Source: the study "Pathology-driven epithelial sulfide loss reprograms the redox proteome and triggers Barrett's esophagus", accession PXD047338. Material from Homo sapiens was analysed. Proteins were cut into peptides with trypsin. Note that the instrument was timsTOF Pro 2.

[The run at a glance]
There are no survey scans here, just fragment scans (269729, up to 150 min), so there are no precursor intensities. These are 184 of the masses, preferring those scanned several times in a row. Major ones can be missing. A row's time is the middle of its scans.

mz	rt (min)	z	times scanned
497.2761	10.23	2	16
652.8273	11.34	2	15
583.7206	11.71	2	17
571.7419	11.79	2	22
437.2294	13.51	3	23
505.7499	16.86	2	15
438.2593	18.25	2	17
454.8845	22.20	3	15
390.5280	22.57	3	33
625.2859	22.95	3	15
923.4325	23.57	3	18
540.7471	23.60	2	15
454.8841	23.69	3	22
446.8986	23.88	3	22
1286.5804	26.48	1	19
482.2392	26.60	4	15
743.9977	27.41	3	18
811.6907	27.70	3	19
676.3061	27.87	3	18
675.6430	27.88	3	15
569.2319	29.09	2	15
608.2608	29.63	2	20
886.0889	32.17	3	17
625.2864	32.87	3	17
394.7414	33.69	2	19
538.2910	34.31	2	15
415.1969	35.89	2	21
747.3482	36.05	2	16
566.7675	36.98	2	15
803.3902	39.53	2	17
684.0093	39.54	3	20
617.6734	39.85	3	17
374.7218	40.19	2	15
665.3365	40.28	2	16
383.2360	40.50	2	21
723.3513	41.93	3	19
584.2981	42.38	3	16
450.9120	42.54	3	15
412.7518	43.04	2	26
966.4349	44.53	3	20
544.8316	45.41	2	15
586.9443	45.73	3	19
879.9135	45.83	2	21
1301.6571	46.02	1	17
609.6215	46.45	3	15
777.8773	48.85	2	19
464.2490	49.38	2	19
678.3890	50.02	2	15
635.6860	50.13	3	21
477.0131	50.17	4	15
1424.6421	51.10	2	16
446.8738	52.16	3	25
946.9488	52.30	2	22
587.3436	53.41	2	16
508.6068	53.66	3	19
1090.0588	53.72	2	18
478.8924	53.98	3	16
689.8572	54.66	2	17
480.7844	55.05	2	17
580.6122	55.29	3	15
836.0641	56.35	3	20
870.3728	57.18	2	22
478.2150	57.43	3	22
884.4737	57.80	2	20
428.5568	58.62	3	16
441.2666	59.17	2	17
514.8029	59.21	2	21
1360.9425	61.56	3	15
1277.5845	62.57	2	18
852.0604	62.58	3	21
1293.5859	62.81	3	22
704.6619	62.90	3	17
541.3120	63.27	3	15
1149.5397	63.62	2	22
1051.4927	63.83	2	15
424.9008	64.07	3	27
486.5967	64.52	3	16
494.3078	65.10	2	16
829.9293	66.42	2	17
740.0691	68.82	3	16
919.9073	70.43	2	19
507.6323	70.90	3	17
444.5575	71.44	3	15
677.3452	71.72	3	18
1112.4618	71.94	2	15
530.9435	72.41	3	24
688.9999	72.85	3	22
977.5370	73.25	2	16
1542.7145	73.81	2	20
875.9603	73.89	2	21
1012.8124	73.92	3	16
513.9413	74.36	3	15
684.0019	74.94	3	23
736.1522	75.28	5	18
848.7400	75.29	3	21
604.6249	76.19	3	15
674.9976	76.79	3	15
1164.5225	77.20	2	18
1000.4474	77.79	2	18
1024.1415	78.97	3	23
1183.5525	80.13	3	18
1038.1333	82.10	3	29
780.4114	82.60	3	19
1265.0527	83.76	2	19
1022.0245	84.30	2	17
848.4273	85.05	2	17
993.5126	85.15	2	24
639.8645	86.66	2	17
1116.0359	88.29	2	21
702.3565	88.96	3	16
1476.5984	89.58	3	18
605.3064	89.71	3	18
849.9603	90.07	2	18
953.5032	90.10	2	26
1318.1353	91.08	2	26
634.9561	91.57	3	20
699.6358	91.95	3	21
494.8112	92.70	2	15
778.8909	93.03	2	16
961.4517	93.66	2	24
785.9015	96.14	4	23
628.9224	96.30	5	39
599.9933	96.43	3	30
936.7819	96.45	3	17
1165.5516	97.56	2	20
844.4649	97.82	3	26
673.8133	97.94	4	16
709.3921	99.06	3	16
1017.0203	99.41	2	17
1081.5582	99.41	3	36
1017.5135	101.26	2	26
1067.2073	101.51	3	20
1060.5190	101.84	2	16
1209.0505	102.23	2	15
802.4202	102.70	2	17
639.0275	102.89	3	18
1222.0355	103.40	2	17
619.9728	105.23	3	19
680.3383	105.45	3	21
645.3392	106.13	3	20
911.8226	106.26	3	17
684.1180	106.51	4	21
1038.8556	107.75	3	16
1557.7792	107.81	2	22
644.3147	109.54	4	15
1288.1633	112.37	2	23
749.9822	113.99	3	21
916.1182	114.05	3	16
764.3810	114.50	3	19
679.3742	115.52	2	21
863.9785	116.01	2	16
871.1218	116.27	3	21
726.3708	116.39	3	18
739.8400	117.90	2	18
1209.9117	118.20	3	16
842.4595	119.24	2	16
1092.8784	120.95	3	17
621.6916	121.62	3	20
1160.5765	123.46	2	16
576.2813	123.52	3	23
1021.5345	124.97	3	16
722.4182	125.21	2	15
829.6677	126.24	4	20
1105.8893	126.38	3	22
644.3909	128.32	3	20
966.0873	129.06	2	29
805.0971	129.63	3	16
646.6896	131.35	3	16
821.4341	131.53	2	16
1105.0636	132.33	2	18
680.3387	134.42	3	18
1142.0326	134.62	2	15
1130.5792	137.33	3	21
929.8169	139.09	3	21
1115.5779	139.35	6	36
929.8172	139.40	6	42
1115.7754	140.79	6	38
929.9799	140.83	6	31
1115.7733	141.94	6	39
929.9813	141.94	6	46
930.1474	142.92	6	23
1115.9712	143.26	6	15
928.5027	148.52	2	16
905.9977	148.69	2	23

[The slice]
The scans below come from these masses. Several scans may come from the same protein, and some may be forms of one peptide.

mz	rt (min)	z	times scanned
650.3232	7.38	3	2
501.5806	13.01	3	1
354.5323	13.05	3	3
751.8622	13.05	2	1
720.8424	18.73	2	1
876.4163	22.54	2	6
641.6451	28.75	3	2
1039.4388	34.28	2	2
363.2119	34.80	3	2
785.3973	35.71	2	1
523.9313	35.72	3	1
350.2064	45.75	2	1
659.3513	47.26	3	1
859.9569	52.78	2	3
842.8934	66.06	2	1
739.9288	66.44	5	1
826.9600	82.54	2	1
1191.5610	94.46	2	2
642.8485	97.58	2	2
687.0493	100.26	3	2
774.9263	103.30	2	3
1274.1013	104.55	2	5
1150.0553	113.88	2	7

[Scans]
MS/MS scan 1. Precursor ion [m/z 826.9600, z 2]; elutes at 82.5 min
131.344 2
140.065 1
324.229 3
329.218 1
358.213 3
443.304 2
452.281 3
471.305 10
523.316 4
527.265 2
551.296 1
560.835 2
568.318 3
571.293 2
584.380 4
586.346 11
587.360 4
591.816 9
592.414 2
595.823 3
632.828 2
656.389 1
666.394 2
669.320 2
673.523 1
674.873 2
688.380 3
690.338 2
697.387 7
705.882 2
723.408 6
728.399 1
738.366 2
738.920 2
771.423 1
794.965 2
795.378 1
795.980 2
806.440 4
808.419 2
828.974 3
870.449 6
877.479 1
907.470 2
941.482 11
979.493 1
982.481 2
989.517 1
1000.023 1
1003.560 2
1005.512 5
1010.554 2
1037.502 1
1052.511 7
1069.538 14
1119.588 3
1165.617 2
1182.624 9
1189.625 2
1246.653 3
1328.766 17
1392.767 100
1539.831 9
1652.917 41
Matches:
- LFPLIQAM[+15.9949]HPTLAGK - confident, 99%
From: Polyadenylate-binding protein 1 (PABPC1, P11940) (or a close relative)
Matched peaks:
internal PLI: 324.229
b3: 358.213
b4: 471.305
b5: 584.380
y6: 586.346
y11++: 591.816
y13-NH3++: 688.380
y7: 723.408
parent-CH4SO++: 794.965
y8: 870.449
y9: 941.482
y10-NH3: 1052.511
y10: 1069.538
y11-NH3: 1165.617
y11: 1182.624
y13-CH4SO: 1328.766
y13: 1392.767
y14: 1539.831
parent: 1652.917

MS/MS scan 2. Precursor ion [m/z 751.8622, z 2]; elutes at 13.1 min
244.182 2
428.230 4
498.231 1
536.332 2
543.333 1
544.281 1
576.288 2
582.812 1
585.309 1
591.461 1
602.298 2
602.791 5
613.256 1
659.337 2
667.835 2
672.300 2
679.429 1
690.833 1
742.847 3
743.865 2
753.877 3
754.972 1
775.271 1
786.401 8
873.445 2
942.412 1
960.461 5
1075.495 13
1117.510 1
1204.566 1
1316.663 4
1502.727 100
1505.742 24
Matches:
- GEIKDSSPSSSPSPK - fairly confident, 90%
From: Rab11 family-interacting protein 1 (RAB11FIP1, Q6WKZ4)
Matched peaks:
y12++: 602.298
y8: 786.401
y9: 873.445
y10: 960.461
b11: 1075.495
y13: 1316.663

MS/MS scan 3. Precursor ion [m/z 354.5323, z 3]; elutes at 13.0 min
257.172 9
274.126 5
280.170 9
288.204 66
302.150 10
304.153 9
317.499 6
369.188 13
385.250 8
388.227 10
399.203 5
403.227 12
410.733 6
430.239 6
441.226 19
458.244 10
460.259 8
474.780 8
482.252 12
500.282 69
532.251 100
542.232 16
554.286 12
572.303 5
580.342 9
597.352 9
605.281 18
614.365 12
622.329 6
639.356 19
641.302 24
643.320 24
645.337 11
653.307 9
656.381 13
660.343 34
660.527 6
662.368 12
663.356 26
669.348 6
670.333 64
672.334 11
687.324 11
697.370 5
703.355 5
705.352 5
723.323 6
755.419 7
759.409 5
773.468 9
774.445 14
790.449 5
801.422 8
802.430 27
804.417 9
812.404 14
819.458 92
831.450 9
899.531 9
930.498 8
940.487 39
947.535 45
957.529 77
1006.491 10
Matches:
- NKYRPDLR - confident, 99%
From: Large ribosomal subunit protein eL28 (RPL28, P46779)
Matched peaks:
y2: 288.204
internal RPD: 369.188
y3: 403.227
y4: 500.282
internal YRPD: 532.251
y5-NH3: 639.356
y5: 656.381
y6-H2O: 801.422
y6-NH3: 802.430
y6: 819.458
y7-NH3: 930.498
y7: 947.535

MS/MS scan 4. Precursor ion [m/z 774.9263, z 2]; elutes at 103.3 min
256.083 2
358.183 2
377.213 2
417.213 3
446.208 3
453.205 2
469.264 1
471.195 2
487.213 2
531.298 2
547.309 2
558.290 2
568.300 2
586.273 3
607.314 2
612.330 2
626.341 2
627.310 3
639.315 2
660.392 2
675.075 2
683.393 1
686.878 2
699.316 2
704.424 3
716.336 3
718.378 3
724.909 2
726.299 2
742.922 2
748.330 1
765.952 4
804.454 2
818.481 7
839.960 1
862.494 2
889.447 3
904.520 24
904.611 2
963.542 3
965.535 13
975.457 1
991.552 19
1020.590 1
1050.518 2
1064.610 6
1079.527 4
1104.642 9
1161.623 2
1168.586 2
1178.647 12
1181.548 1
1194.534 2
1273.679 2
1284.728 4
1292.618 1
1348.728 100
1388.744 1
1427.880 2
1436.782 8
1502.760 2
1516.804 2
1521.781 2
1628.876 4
Matches:
- ISPM[+15.9949]LSPFISSVVR - confident, 99%
From: BRISC and BRCA1-A complex member 2 (BABAM2, Q9NXR7)
Matched peaks:
y5: 547.309
b5: 558.290
y11++: 626.341
b6-H2O: 627.310
y6: 660.392
y13++: 718.378
parent-CH4SO++: 742.922
b8: 889.447
y8: 904.520
y9: 991.552
y10: 1104.642
y12-CH4SO: 1284.728
y12: 1348.728
Probably mixed in: GTDVNVFNTILTTR (2+, m/z 775.91): y3 377.213, b5 487.213, y6 704.424, y8 965.535, y9 1064.610, y10 1178.647

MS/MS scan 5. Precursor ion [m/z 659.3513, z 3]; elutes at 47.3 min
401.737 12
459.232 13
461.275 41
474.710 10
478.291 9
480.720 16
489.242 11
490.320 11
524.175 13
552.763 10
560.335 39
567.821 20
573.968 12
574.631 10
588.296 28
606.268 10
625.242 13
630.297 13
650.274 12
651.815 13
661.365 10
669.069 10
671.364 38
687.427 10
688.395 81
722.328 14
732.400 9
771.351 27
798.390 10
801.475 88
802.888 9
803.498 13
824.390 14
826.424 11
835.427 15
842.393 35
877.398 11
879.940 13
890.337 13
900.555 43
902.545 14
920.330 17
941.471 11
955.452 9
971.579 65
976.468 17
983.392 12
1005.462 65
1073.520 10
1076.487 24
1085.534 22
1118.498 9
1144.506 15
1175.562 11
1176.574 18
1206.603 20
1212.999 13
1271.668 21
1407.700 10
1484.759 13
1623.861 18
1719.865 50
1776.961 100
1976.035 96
Matches:
- AKGPGGTSDAYAVIQVGKEK - fairly confident, 90%
From: Rab11 family-interacting protein 1 (RAB11FIP1, Q6WKZ4)
Matched peaks:
y4: 461.275
y5: 560.335
y10++: 567.821
b13++: 588.296
y6-NH3: 671.364
y6: 688.395
b9: 771.351
y7: 801.475
b10-H2O: 824.390
b10: 842.393
y18-H2O++: 879.940
y8: 900.555
y9: 971.579
b11: 1005.462
b12: 1076.487
b13: 1175.562
y17: 1719.865
parent: 1976.035

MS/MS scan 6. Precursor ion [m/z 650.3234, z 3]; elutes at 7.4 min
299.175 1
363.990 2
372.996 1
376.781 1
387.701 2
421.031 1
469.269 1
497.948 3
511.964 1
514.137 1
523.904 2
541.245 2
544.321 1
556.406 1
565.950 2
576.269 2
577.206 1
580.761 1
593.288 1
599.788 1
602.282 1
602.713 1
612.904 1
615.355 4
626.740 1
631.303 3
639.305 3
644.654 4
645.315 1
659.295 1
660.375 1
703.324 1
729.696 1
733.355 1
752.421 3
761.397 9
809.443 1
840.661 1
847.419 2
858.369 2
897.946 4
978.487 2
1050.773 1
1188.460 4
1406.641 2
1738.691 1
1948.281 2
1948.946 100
Matches:
- GPTGDP[+15.9949]GKNGDKGHAGLAGAR - doubtful, 35%
- something unlisted - leaning, 65%
From: Collagen alpha-2(I) chain (COL1A2, P08123), if the peptide is right
Matched peaks:
y10++: 469.269
y6: 544.321
y7: 615.355
parent-NH3+++: 644.654
b14-NH3++: 659.295
b15++: 703.324
y8: 752.421
y16++: 761.397
y9: 809.443
y18++: 847.419
y19++: 897.946
parent: 1948.946

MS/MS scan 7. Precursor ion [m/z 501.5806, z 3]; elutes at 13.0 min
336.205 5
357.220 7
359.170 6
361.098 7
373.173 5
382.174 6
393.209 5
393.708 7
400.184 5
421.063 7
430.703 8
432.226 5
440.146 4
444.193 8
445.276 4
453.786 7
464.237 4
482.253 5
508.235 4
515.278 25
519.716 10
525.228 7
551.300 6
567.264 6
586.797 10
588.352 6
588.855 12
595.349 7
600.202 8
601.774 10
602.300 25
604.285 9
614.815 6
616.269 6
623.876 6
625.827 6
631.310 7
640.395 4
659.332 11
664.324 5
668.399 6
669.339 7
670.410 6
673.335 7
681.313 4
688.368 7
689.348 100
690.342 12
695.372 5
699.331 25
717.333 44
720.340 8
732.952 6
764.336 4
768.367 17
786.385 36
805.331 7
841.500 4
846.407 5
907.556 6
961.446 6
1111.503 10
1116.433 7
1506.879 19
Matches:
- GEIKDSSPSSSPSPK - fairly confident, 90%
From: Rab11 family-interacting protein 1 (RAB11FIP1, Q6WKZ4)
Matched peaks:
b7++: 359.170
y8++: 393.708
y5: 515.278
y12++: 602.300
y7: 689.348
b7-H2O: 699.331
b7: 717.333
y8-H2O: 768.367
y8: 786.385

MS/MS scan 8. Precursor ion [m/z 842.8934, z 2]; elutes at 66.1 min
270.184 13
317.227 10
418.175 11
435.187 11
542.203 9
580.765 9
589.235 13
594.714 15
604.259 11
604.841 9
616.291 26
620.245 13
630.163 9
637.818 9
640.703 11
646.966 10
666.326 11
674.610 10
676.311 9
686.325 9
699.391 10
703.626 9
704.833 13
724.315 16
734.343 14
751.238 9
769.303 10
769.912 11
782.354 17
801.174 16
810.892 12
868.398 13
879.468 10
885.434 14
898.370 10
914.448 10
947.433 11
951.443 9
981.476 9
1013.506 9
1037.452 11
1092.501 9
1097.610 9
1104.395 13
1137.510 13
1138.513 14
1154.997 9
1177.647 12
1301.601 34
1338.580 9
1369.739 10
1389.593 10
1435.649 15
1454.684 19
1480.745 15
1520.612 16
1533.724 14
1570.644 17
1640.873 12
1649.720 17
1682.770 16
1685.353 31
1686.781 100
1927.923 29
Matches:
- IM[+15.9949]SSIGEGIDFSQER - fairly confident, 90%
From: Ankyrin repeat and SAM domain-containing protein 1A (ANKS1A, Q92625)
Matched peaks:
b4: 435.187
y5: 666.326
b7: 734.343
parent-CH4SO++: 810.892
y8: 951.443
y10: 1137.510
y10 M+1: 1138.513

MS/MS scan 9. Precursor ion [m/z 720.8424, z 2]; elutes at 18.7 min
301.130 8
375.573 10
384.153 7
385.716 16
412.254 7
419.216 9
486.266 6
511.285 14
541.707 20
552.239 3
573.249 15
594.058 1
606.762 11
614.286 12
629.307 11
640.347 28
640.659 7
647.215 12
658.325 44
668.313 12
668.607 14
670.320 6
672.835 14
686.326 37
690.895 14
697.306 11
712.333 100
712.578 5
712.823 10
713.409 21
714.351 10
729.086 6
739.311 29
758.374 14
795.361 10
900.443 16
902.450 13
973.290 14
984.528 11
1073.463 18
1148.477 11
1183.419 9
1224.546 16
Matches: none found

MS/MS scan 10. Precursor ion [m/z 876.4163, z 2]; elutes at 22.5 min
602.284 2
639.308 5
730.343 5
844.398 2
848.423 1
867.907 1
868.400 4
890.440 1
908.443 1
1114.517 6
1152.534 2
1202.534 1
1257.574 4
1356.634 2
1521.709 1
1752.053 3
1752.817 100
Matches:
- GPP[+15.9949]GAVGSP[+15.9949]GVNGAP[+15.9949]GEAGR - doubtful, 35%
- something unlisted - leaning, 65%
From: Collagen alpha-2(I) chain (COL1A2, P08123), if the peptide is right
Matched peaks:
y6: 602.284
b8: 639.308
y8: 730.343
y9: 844.398
parent-NH3++: 867.907
b11-H2O: 890.440
b11: 908.443
y14: 1257.574
y15: 1356.634

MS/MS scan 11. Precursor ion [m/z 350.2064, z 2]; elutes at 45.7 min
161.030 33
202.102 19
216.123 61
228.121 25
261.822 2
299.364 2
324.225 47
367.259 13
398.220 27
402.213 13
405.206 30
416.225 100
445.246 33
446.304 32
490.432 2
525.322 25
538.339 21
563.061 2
Matches:
- AVLGSPR - doubtful, 35%
- something unlisted - leaning, 65%
From: Brevican core protein (BCAN, Q96GW7), if the peptide is right
Matched peaks:
y4-H2O: 398.220
y4: 416.225

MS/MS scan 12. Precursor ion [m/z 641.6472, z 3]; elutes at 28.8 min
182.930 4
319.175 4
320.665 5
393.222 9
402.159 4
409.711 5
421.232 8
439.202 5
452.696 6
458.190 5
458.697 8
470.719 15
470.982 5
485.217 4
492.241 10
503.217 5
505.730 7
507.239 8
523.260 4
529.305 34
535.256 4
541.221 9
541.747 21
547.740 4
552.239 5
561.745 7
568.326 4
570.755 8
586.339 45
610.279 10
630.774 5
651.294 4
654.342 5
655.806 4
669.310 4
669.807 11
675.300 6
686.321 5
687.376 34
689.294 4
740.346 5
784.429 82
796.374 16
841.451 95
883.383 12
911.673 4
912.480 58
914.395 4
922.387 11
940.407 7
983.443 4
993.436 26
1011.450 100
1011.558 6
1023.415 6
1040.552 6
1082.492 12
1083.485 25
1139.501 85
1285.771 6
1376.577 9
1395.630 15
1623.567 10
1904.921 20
Matches:
- GERGPP[+15.9949]GESGAAGPTGPIGSR - leaning, 70%
- something unlisted - doubtful, 30%
From: Collagen alpha-2(I) chain (COL1A2, P08123), if the peptide is right
Matched peaks:
y3: 319.175
y9++: 421.232
b10++: 470.719
y5: 529.305
b12++: 541.747
b13-NH3++: 561.745
y6-H2O: 568.326
y6: 586.339
b14-NH3++: 610.279
b15++: 669.310
y7: 687.376
b16-NH3++: 689.294
y8: 784.429
b8: 796.374
y9: 841.451
b9: 883.383
y10: 912.480
b10-H2O: 922.387
b10: 940.407
b11-H2O: 993.436
b11: 1011.450
y12: 1040.552
b12: 1082.492
b13: 1139.501

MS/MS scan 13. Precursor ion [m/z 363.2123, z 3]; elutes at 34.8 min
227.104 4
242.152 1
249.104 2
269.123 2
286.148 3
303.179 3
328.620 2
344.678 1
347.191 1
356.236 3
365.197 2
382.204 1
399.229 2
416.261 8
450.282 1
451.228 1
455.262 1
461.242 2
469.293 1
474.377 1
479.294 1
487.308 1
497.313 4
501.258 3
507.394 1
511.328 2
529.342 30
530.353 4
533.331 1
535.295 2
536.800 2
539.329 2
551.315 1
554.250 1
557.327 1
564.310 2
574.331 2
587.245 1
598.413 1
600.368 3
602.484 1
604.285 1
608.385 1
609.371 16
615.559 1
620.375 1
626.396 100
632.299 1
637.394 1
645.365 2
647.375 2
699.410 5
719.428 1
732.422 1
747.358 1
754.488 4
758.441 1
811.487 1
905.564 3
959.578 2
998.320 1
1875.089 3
Matches:
- FEGKPLLQR - confident, 99%
From: BolA-like protein 2 (BOLA2, Q9H3K6)
Matched peaks:
y2-NH3: 286.148
y2: 303.179
y3-NH3: 399.229
y3: 416.261
y4: 529.342
y5-NH3: 609.371
y5: 626.396
y6: 754.488

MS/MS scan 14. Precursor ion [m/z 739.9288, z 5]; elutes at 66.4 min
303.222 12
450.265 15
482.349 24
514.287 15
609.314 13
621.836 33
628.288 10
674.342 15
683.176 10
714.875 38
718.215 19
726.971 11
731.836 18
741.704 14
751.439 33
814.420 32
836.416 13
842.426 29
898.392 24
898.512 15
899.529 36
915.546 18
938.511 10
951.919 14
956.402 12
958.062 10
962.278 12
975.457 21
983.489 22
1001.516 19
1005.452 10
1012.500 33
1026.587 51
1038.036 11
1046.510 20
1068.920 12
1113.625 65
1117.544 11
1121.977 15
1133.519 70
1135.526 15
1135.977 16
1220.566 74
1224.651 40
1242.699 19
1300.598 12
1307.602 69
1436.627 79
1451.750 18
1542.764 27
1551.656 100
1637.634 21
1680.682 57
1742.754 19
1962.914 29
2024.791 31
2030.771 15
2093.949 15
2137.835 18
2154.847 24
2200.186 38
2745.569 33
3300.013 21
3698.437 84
Matches:
- VLLRPGDFQSQWDEDDNEDESSSASDVM[+15.9949]SHKR - confident, 99%
From: Rab11 family-interacting protein 1 (RAB11FIP1, Q6WKZ4)
Matched peaks:
b4: 482.349
y5: 674.342
b7: 751.439
b14++: 836.416
b8: 898.512
y8: 975.457
b9: 1026.587
y9: 1046.510
y19-NH3++: 1068.920
b10: 1113.625
b19-NH3++: 1121.977
y10: 1133.519
y11: 1220.566
b11-NH3: 1224.651
y12: 1307.602
y13: 1436.627
b13: 1542.764
y14: 1551.656
y15: 1680.682
y18: 2024.791

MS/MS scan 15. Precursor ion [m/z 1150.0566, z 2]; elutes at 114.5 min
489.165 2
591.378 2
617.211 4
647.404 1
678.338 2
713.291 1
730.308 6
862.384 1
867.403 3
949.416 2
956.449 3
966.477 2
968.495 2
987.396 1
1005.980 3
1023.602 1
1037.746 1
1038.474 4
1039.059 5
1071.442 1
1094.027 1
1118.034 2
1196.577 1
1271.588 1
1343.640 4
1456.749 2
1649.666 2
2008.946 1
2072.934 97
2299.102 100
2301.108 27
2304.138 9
Matches:
- LIPEM[+15.9949]DQIFTEVEM[+15.9949]TTLEK - fairly confident, 90%
From: Hypoxia up-regulated protein 1 (HYOU1, Q9Y4L1)
Matched peaks:
internal PEM[+15.9949]D: 489.165
internal PEM[+15.9949]DQI: 730.308
y7: 867.403
y8: 966.477
y10: 1196.577
y11: 1343.640
y12: 1456.749
y17-CH4SO: 2008.946
y17: 2072.934
parent: 2299.102

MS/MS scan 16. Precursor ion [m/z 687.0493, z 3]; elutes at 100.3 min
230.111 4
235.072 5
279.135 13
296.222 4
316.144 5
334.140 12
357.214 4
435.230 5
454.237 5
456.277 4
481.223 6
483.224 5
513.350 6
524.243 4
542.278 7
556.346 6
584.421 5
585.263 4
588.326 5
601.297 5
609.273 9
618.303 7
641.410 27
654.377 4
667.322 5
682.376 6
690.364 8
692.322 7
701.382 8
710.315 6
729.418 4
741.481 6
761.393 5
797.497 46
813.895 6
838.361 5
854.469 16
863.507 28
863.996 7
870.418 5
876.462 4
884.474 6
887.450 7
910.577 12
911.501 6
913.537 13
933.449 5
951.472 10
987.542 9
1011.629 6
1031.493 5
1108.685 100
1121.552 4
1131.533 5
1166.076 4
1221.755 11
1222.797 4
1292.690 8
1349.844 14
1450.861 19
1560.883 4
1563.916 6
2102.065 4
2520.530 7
Matches:
- M[+15.9949]SVFQTQLPTLGVGALKPR - confident, 99%
From: Protein transport protein Sec24A (SEC24A, O95486)
Matched peaks:
internal QT: 230.111
b2: 235.072
b3: 334.140
y4: 513.350
b5: 609.273
y6: 641.410
b6: 710.315
y8: 797.497
b7: 838.361
y16++: 863.507
y9: 910.577
b8-H2O: 933.449
b8: 951.472
y10: 1011.629
b9-NH3: 1031.493
y11: 1108.685
b10-H2O: 1131.533
y12: 1221.755
y13: 1349.844
y14: 1450.861

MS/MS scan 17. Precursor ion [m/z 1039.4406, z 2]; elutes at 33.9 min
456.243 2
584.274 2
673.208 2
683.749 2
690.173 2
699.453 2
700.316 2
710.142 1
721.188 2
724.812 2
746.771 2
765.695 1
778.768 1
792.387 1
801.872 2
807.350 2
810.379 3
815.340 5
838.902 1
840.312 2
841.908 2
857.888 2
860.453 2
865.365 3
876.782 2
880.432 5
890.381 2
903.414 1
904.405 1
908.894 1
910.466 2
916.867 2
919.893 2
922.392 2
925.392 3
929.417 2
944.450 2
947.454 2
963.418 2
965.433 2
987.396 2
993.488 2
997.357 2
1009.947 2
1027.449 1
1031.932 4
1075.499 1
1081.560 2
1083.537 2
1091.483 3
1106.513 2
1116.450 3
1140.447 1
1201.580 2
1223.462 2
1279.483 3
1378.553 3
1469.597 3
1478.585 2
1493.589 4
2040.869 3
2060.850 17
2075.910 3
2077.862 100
Matches:
- IDQVEDDGDQVEDDGETAK - fairly confident, 90%
From: Rab11 family-interacting protein 1 (RAB11FIP1, Q6WKZ4)
Matched peaks:
b4: 456.243
b6: 700.316
b7: 815.340
y17-NH3++: 916.867
y17++: 925.392
y9: 963.418
b9: 987.396
y10: 1091.483
y13: 1378.553
y14: 1493.589
parent: 2077.862

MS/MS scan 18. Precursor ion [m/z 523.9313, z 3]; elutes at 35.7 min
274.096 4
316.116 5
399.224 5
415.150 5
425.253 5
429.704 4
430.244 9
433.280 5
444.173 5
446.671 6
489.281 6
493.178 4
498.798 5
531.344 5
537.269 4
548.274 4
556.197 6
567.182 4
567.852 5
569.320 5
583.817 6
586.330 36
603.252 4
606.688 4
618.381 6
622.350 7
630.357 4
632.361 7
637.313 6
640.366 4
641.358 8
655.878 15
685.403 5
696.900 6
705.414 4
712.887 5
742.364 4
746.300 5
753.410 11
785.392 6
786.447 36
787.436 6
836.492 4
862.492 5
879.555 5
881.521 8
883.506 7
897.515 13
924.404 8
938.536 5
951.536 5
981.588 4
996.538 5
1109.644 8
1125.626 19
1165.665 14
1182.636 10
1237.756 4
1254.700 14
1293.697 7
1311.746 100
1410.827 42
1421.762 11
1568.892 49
Matches:
- GSEGENPLTVPGREK - fairly confident, 90%
From: Rab11 family-interacting protein 1 (RAB11FIP1, Q6WKZ4)
Matched peaks:
y4: 489.281
y9++: 498.798
b6-H2O: 556.197
y5: 586.330
y6: 685.403
y7: 786.447
y8-H2O: 881.521

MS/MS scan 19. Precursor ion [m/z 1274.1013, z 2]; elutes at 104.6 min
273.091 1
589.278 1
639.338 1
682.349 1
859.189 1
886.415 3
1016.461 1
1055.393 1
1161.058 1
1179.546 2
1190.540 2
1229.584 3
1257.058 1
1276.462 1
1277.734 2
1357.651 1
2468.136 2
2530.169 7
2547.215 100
Matches:
- QGSSLNLFEDVQITEPEAEPESK - tentative, 60%
- something unlisted - tentative, 40%
From: Rab11 family-interacting protein 1 (RAB11FIP1, Q6WKZ4), if the peptide is right
Matched peaks:
y5: 589.278
b7-H2O: 682.349
y8: 886.415
y11: 1229.584
y12: 1357.651
parent: 2547.215

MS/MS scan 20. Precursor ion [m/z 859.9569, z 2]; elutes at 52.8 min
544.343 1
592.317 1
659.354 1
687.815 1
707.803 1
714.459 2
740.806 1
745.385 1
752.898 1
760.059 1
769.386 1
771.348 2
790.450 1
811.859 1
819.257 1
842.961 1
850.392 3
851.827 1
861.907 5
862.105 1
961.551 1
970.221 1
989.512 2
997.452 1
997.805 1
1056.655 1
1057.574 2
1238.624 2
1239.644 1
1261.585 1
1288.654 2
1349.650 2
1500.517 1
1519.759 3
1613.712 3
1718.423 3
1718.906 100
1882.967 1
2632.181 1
Against scan 5, the neutral mass is about 257.13 Da lighter. Recurring here: scan 5's b9. Moved by the same mass: that scan's y7 to 544.343 (y5 here), y9 to 714.459 (y7 here).
Matches:
- AKGPGGTSDAYAVIQVGK - fairly confident, 90%
From: Rab11 family-interacting protein 1 (RAB11FIP1, Q6WKZ4)
Matched peaks:
y5: 544.343
y7: 714.459
b9: 771.348
b14: 1288.654
y16: 1519.759
parent: 1718.906

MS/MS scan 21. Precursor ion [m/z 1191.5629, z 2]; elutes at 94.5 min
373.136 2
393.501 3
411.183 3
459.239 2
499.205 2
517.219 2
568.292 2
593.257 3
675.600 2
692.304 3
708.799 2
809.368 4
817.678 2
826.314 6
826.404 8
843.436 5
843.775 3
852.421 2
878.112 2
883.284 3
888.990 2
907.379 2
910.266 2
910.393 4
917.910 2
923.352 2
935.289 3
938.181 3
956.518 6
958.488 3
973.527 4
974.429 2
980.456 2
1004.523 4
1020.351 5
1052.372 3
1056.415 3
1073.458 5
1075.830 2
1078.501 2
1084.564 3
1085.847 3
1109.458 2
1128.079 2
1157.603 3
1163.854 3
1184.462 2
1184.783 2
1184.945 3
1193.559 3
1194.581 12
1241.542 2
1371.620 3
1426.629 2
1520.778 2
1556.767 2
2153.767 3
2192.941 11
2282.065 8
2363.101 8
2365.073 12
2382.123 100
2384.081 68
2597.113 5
Matches:
- SSNEVLNVIQGNTTVDELM[+15.9949]M[+15.9949]R - fairly confident, 90%
From: FAS-associated factor 1 (FAF1, Q9UNN5)
Matched peaks:
b5-H2O: 499.205
b5: 517.219
b8-NH3: 826.404
b8: 843.436
b9: 956.518
b10: 1084.564
y10: 1241.542
y12: 1426.629
b15: 1556.767
parent: 2382.123

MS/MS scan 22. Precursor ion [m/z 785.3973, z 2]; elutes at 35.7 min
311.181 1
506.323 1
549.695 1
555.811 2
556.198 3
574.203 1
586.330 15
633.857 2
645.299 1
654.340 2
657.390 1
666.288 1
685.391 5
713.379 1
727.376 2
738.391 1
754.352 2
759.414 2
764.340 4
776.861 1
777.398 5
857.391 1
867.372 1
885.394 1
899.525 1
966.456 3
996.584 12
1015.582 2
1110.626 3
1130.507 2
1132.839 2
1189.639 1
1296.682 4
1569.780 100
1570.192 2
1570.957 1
Matches:
- GSEGENPLTVPGREK - confident, 99%
From: Rab11 family-interacting protein 1 (RAB11FIP1, Q6WKZ4)
Matched peaks:
internal PGR: 311.181
y10++: 555.811
b6-H2O: 556.198
b6: 574.203
y5: 586.330
y6: 685.391
y13++: 713.379
a9: 857.391
b9-H2O: 867.372
b9: 885.394
y8: 899.525
b10-H2O: 966.456
y9: 996.584
y10: 1110.626
y12: 1296.682
parent: 1569.780

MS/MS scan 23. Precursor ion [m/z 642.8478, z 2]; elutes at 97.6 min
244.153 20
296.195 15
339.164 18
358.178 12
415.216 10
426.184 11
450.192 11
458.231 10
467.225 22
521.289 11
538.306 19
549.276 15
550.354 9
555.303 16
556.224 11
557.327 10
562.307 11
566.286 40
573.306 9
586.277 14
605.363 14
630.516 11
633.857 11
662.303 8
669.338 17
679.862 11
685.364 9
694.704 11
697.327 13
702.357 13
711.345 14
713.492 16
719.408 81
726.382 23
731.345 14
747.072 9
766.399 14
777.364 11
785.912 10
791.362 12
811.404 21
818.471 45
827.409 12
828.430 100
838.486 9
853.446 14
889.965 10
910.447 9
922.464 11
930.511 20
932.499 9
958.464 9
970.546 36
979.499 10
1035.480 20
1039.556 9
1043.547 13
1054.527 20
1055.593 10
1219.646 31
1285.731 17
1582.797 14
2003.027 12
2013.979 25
Matches:
- [-17.0265]-QLNQVNFTLPK - confident, 99%
From: Rab11 family-interacting protein 1 (RAB11FIP1, Q6WKZ4)
Matched peaks:
b3: 339.164
b4-NH3: 450.192
b4: 467.225
b5-NH3: 549.276
b5: 566.286
y5: 605.363
parent-H2O++: 633.857
y6: 719.408
y7: 818.471
b7: 827.409
b8-H2O: 910.447
y9-NH3: 1043.547

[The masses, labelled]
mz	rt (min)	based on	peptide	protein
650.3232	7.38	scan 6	GPTGDP[+15.9949]GKNGDKGHAGLAGAR (only a guess)	COL1A2, if the peptide is right
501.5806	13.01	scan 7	GEIKDSSPSSSPSPK	RAB11FIP1
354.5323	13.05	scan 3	NKYRPDLR	RPL28
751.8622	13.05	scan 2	GEIKDSSPSSSPSPK	RAB11FIP1
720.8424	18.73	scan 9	not assigned	-
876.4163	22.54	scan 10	GPP[+15.9949]GAVGSP[+15.9949]GVNGAP[+15.9949]GEAGR (only a guess)	COL1A2, if the peptide is right
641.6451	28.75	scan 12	GERGPP[+15.9949]GESGAAGPTGPIGSR (uncertain)	COL1A2, if the peptide is right
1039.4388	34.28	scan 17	IDQVEDDGDQVEDDGETAK	RAB11FIP1
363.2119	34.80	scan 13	FEGKPLLQR	BOLA2
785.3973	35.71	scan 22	GSEGENPLTVPGREK	RAB11FIP1
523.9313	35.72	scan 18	GSEGENPLTVPGREK	RAB11FIP1
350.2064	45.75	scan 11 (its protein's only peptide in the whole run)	AVLGSPR (only a guess)	BCAN, if the peptide is right (rests on one peptide)
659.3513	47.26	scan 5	AKGPGGTSDAYAVIQVGKEK	RAB11FIP1
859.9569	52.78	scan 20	AKGPGGTSDAYAVIQVGK	RAB11FIP1
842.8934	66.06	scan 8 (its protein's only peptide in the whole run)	IM[+15.9949]SSIGEGIDFSQER	ANKS1A (rests on one peptide)
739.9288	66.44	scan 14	VLLRPGDFQSQWDEDDNEDESSSASDVM[+15.9949]SHKR	RAB11FIP1
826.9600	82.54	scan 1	LFPLIQAM[+15.9949]HPTLAGK	PABPC1 (or a close relative)
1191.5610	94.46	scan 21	SSNEVLNVIQGNTTVDELM[+15.9949]M[+15.9949]R	FAF1
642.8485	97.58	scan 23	[-17.0265]-QLNQVNFTLPK	RAB11FIP1
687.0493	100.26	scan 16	M[+15.9949]SVFQTQLPTLGVGALKPR	SEC24A
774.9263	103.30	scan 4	ISPM[+15.9949]LSPFISSVVR	BABAM2
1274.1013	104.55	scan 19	QGSSLNLFEDVQITEPEAEPESK (uncertain)	RAB11FIP1, if the peptide is right
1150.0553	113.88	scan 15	LIPEM[+15.9949]DQIFTEVEM[+15.9949]TTLEK	HYOU1

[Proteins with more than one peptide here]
- Scans 2, 5, 7, 14, 17, 18, 20, 22 and 23: 7 peptides of Rab11 family-interacting protein 1 (RAB11FIP1, Q6WKZ4). These scans cover residues 32-51, 246-277, 285-295, 333-347, 449-463 and 972-990 of its 1283 residues. Scan 19 may belong here too.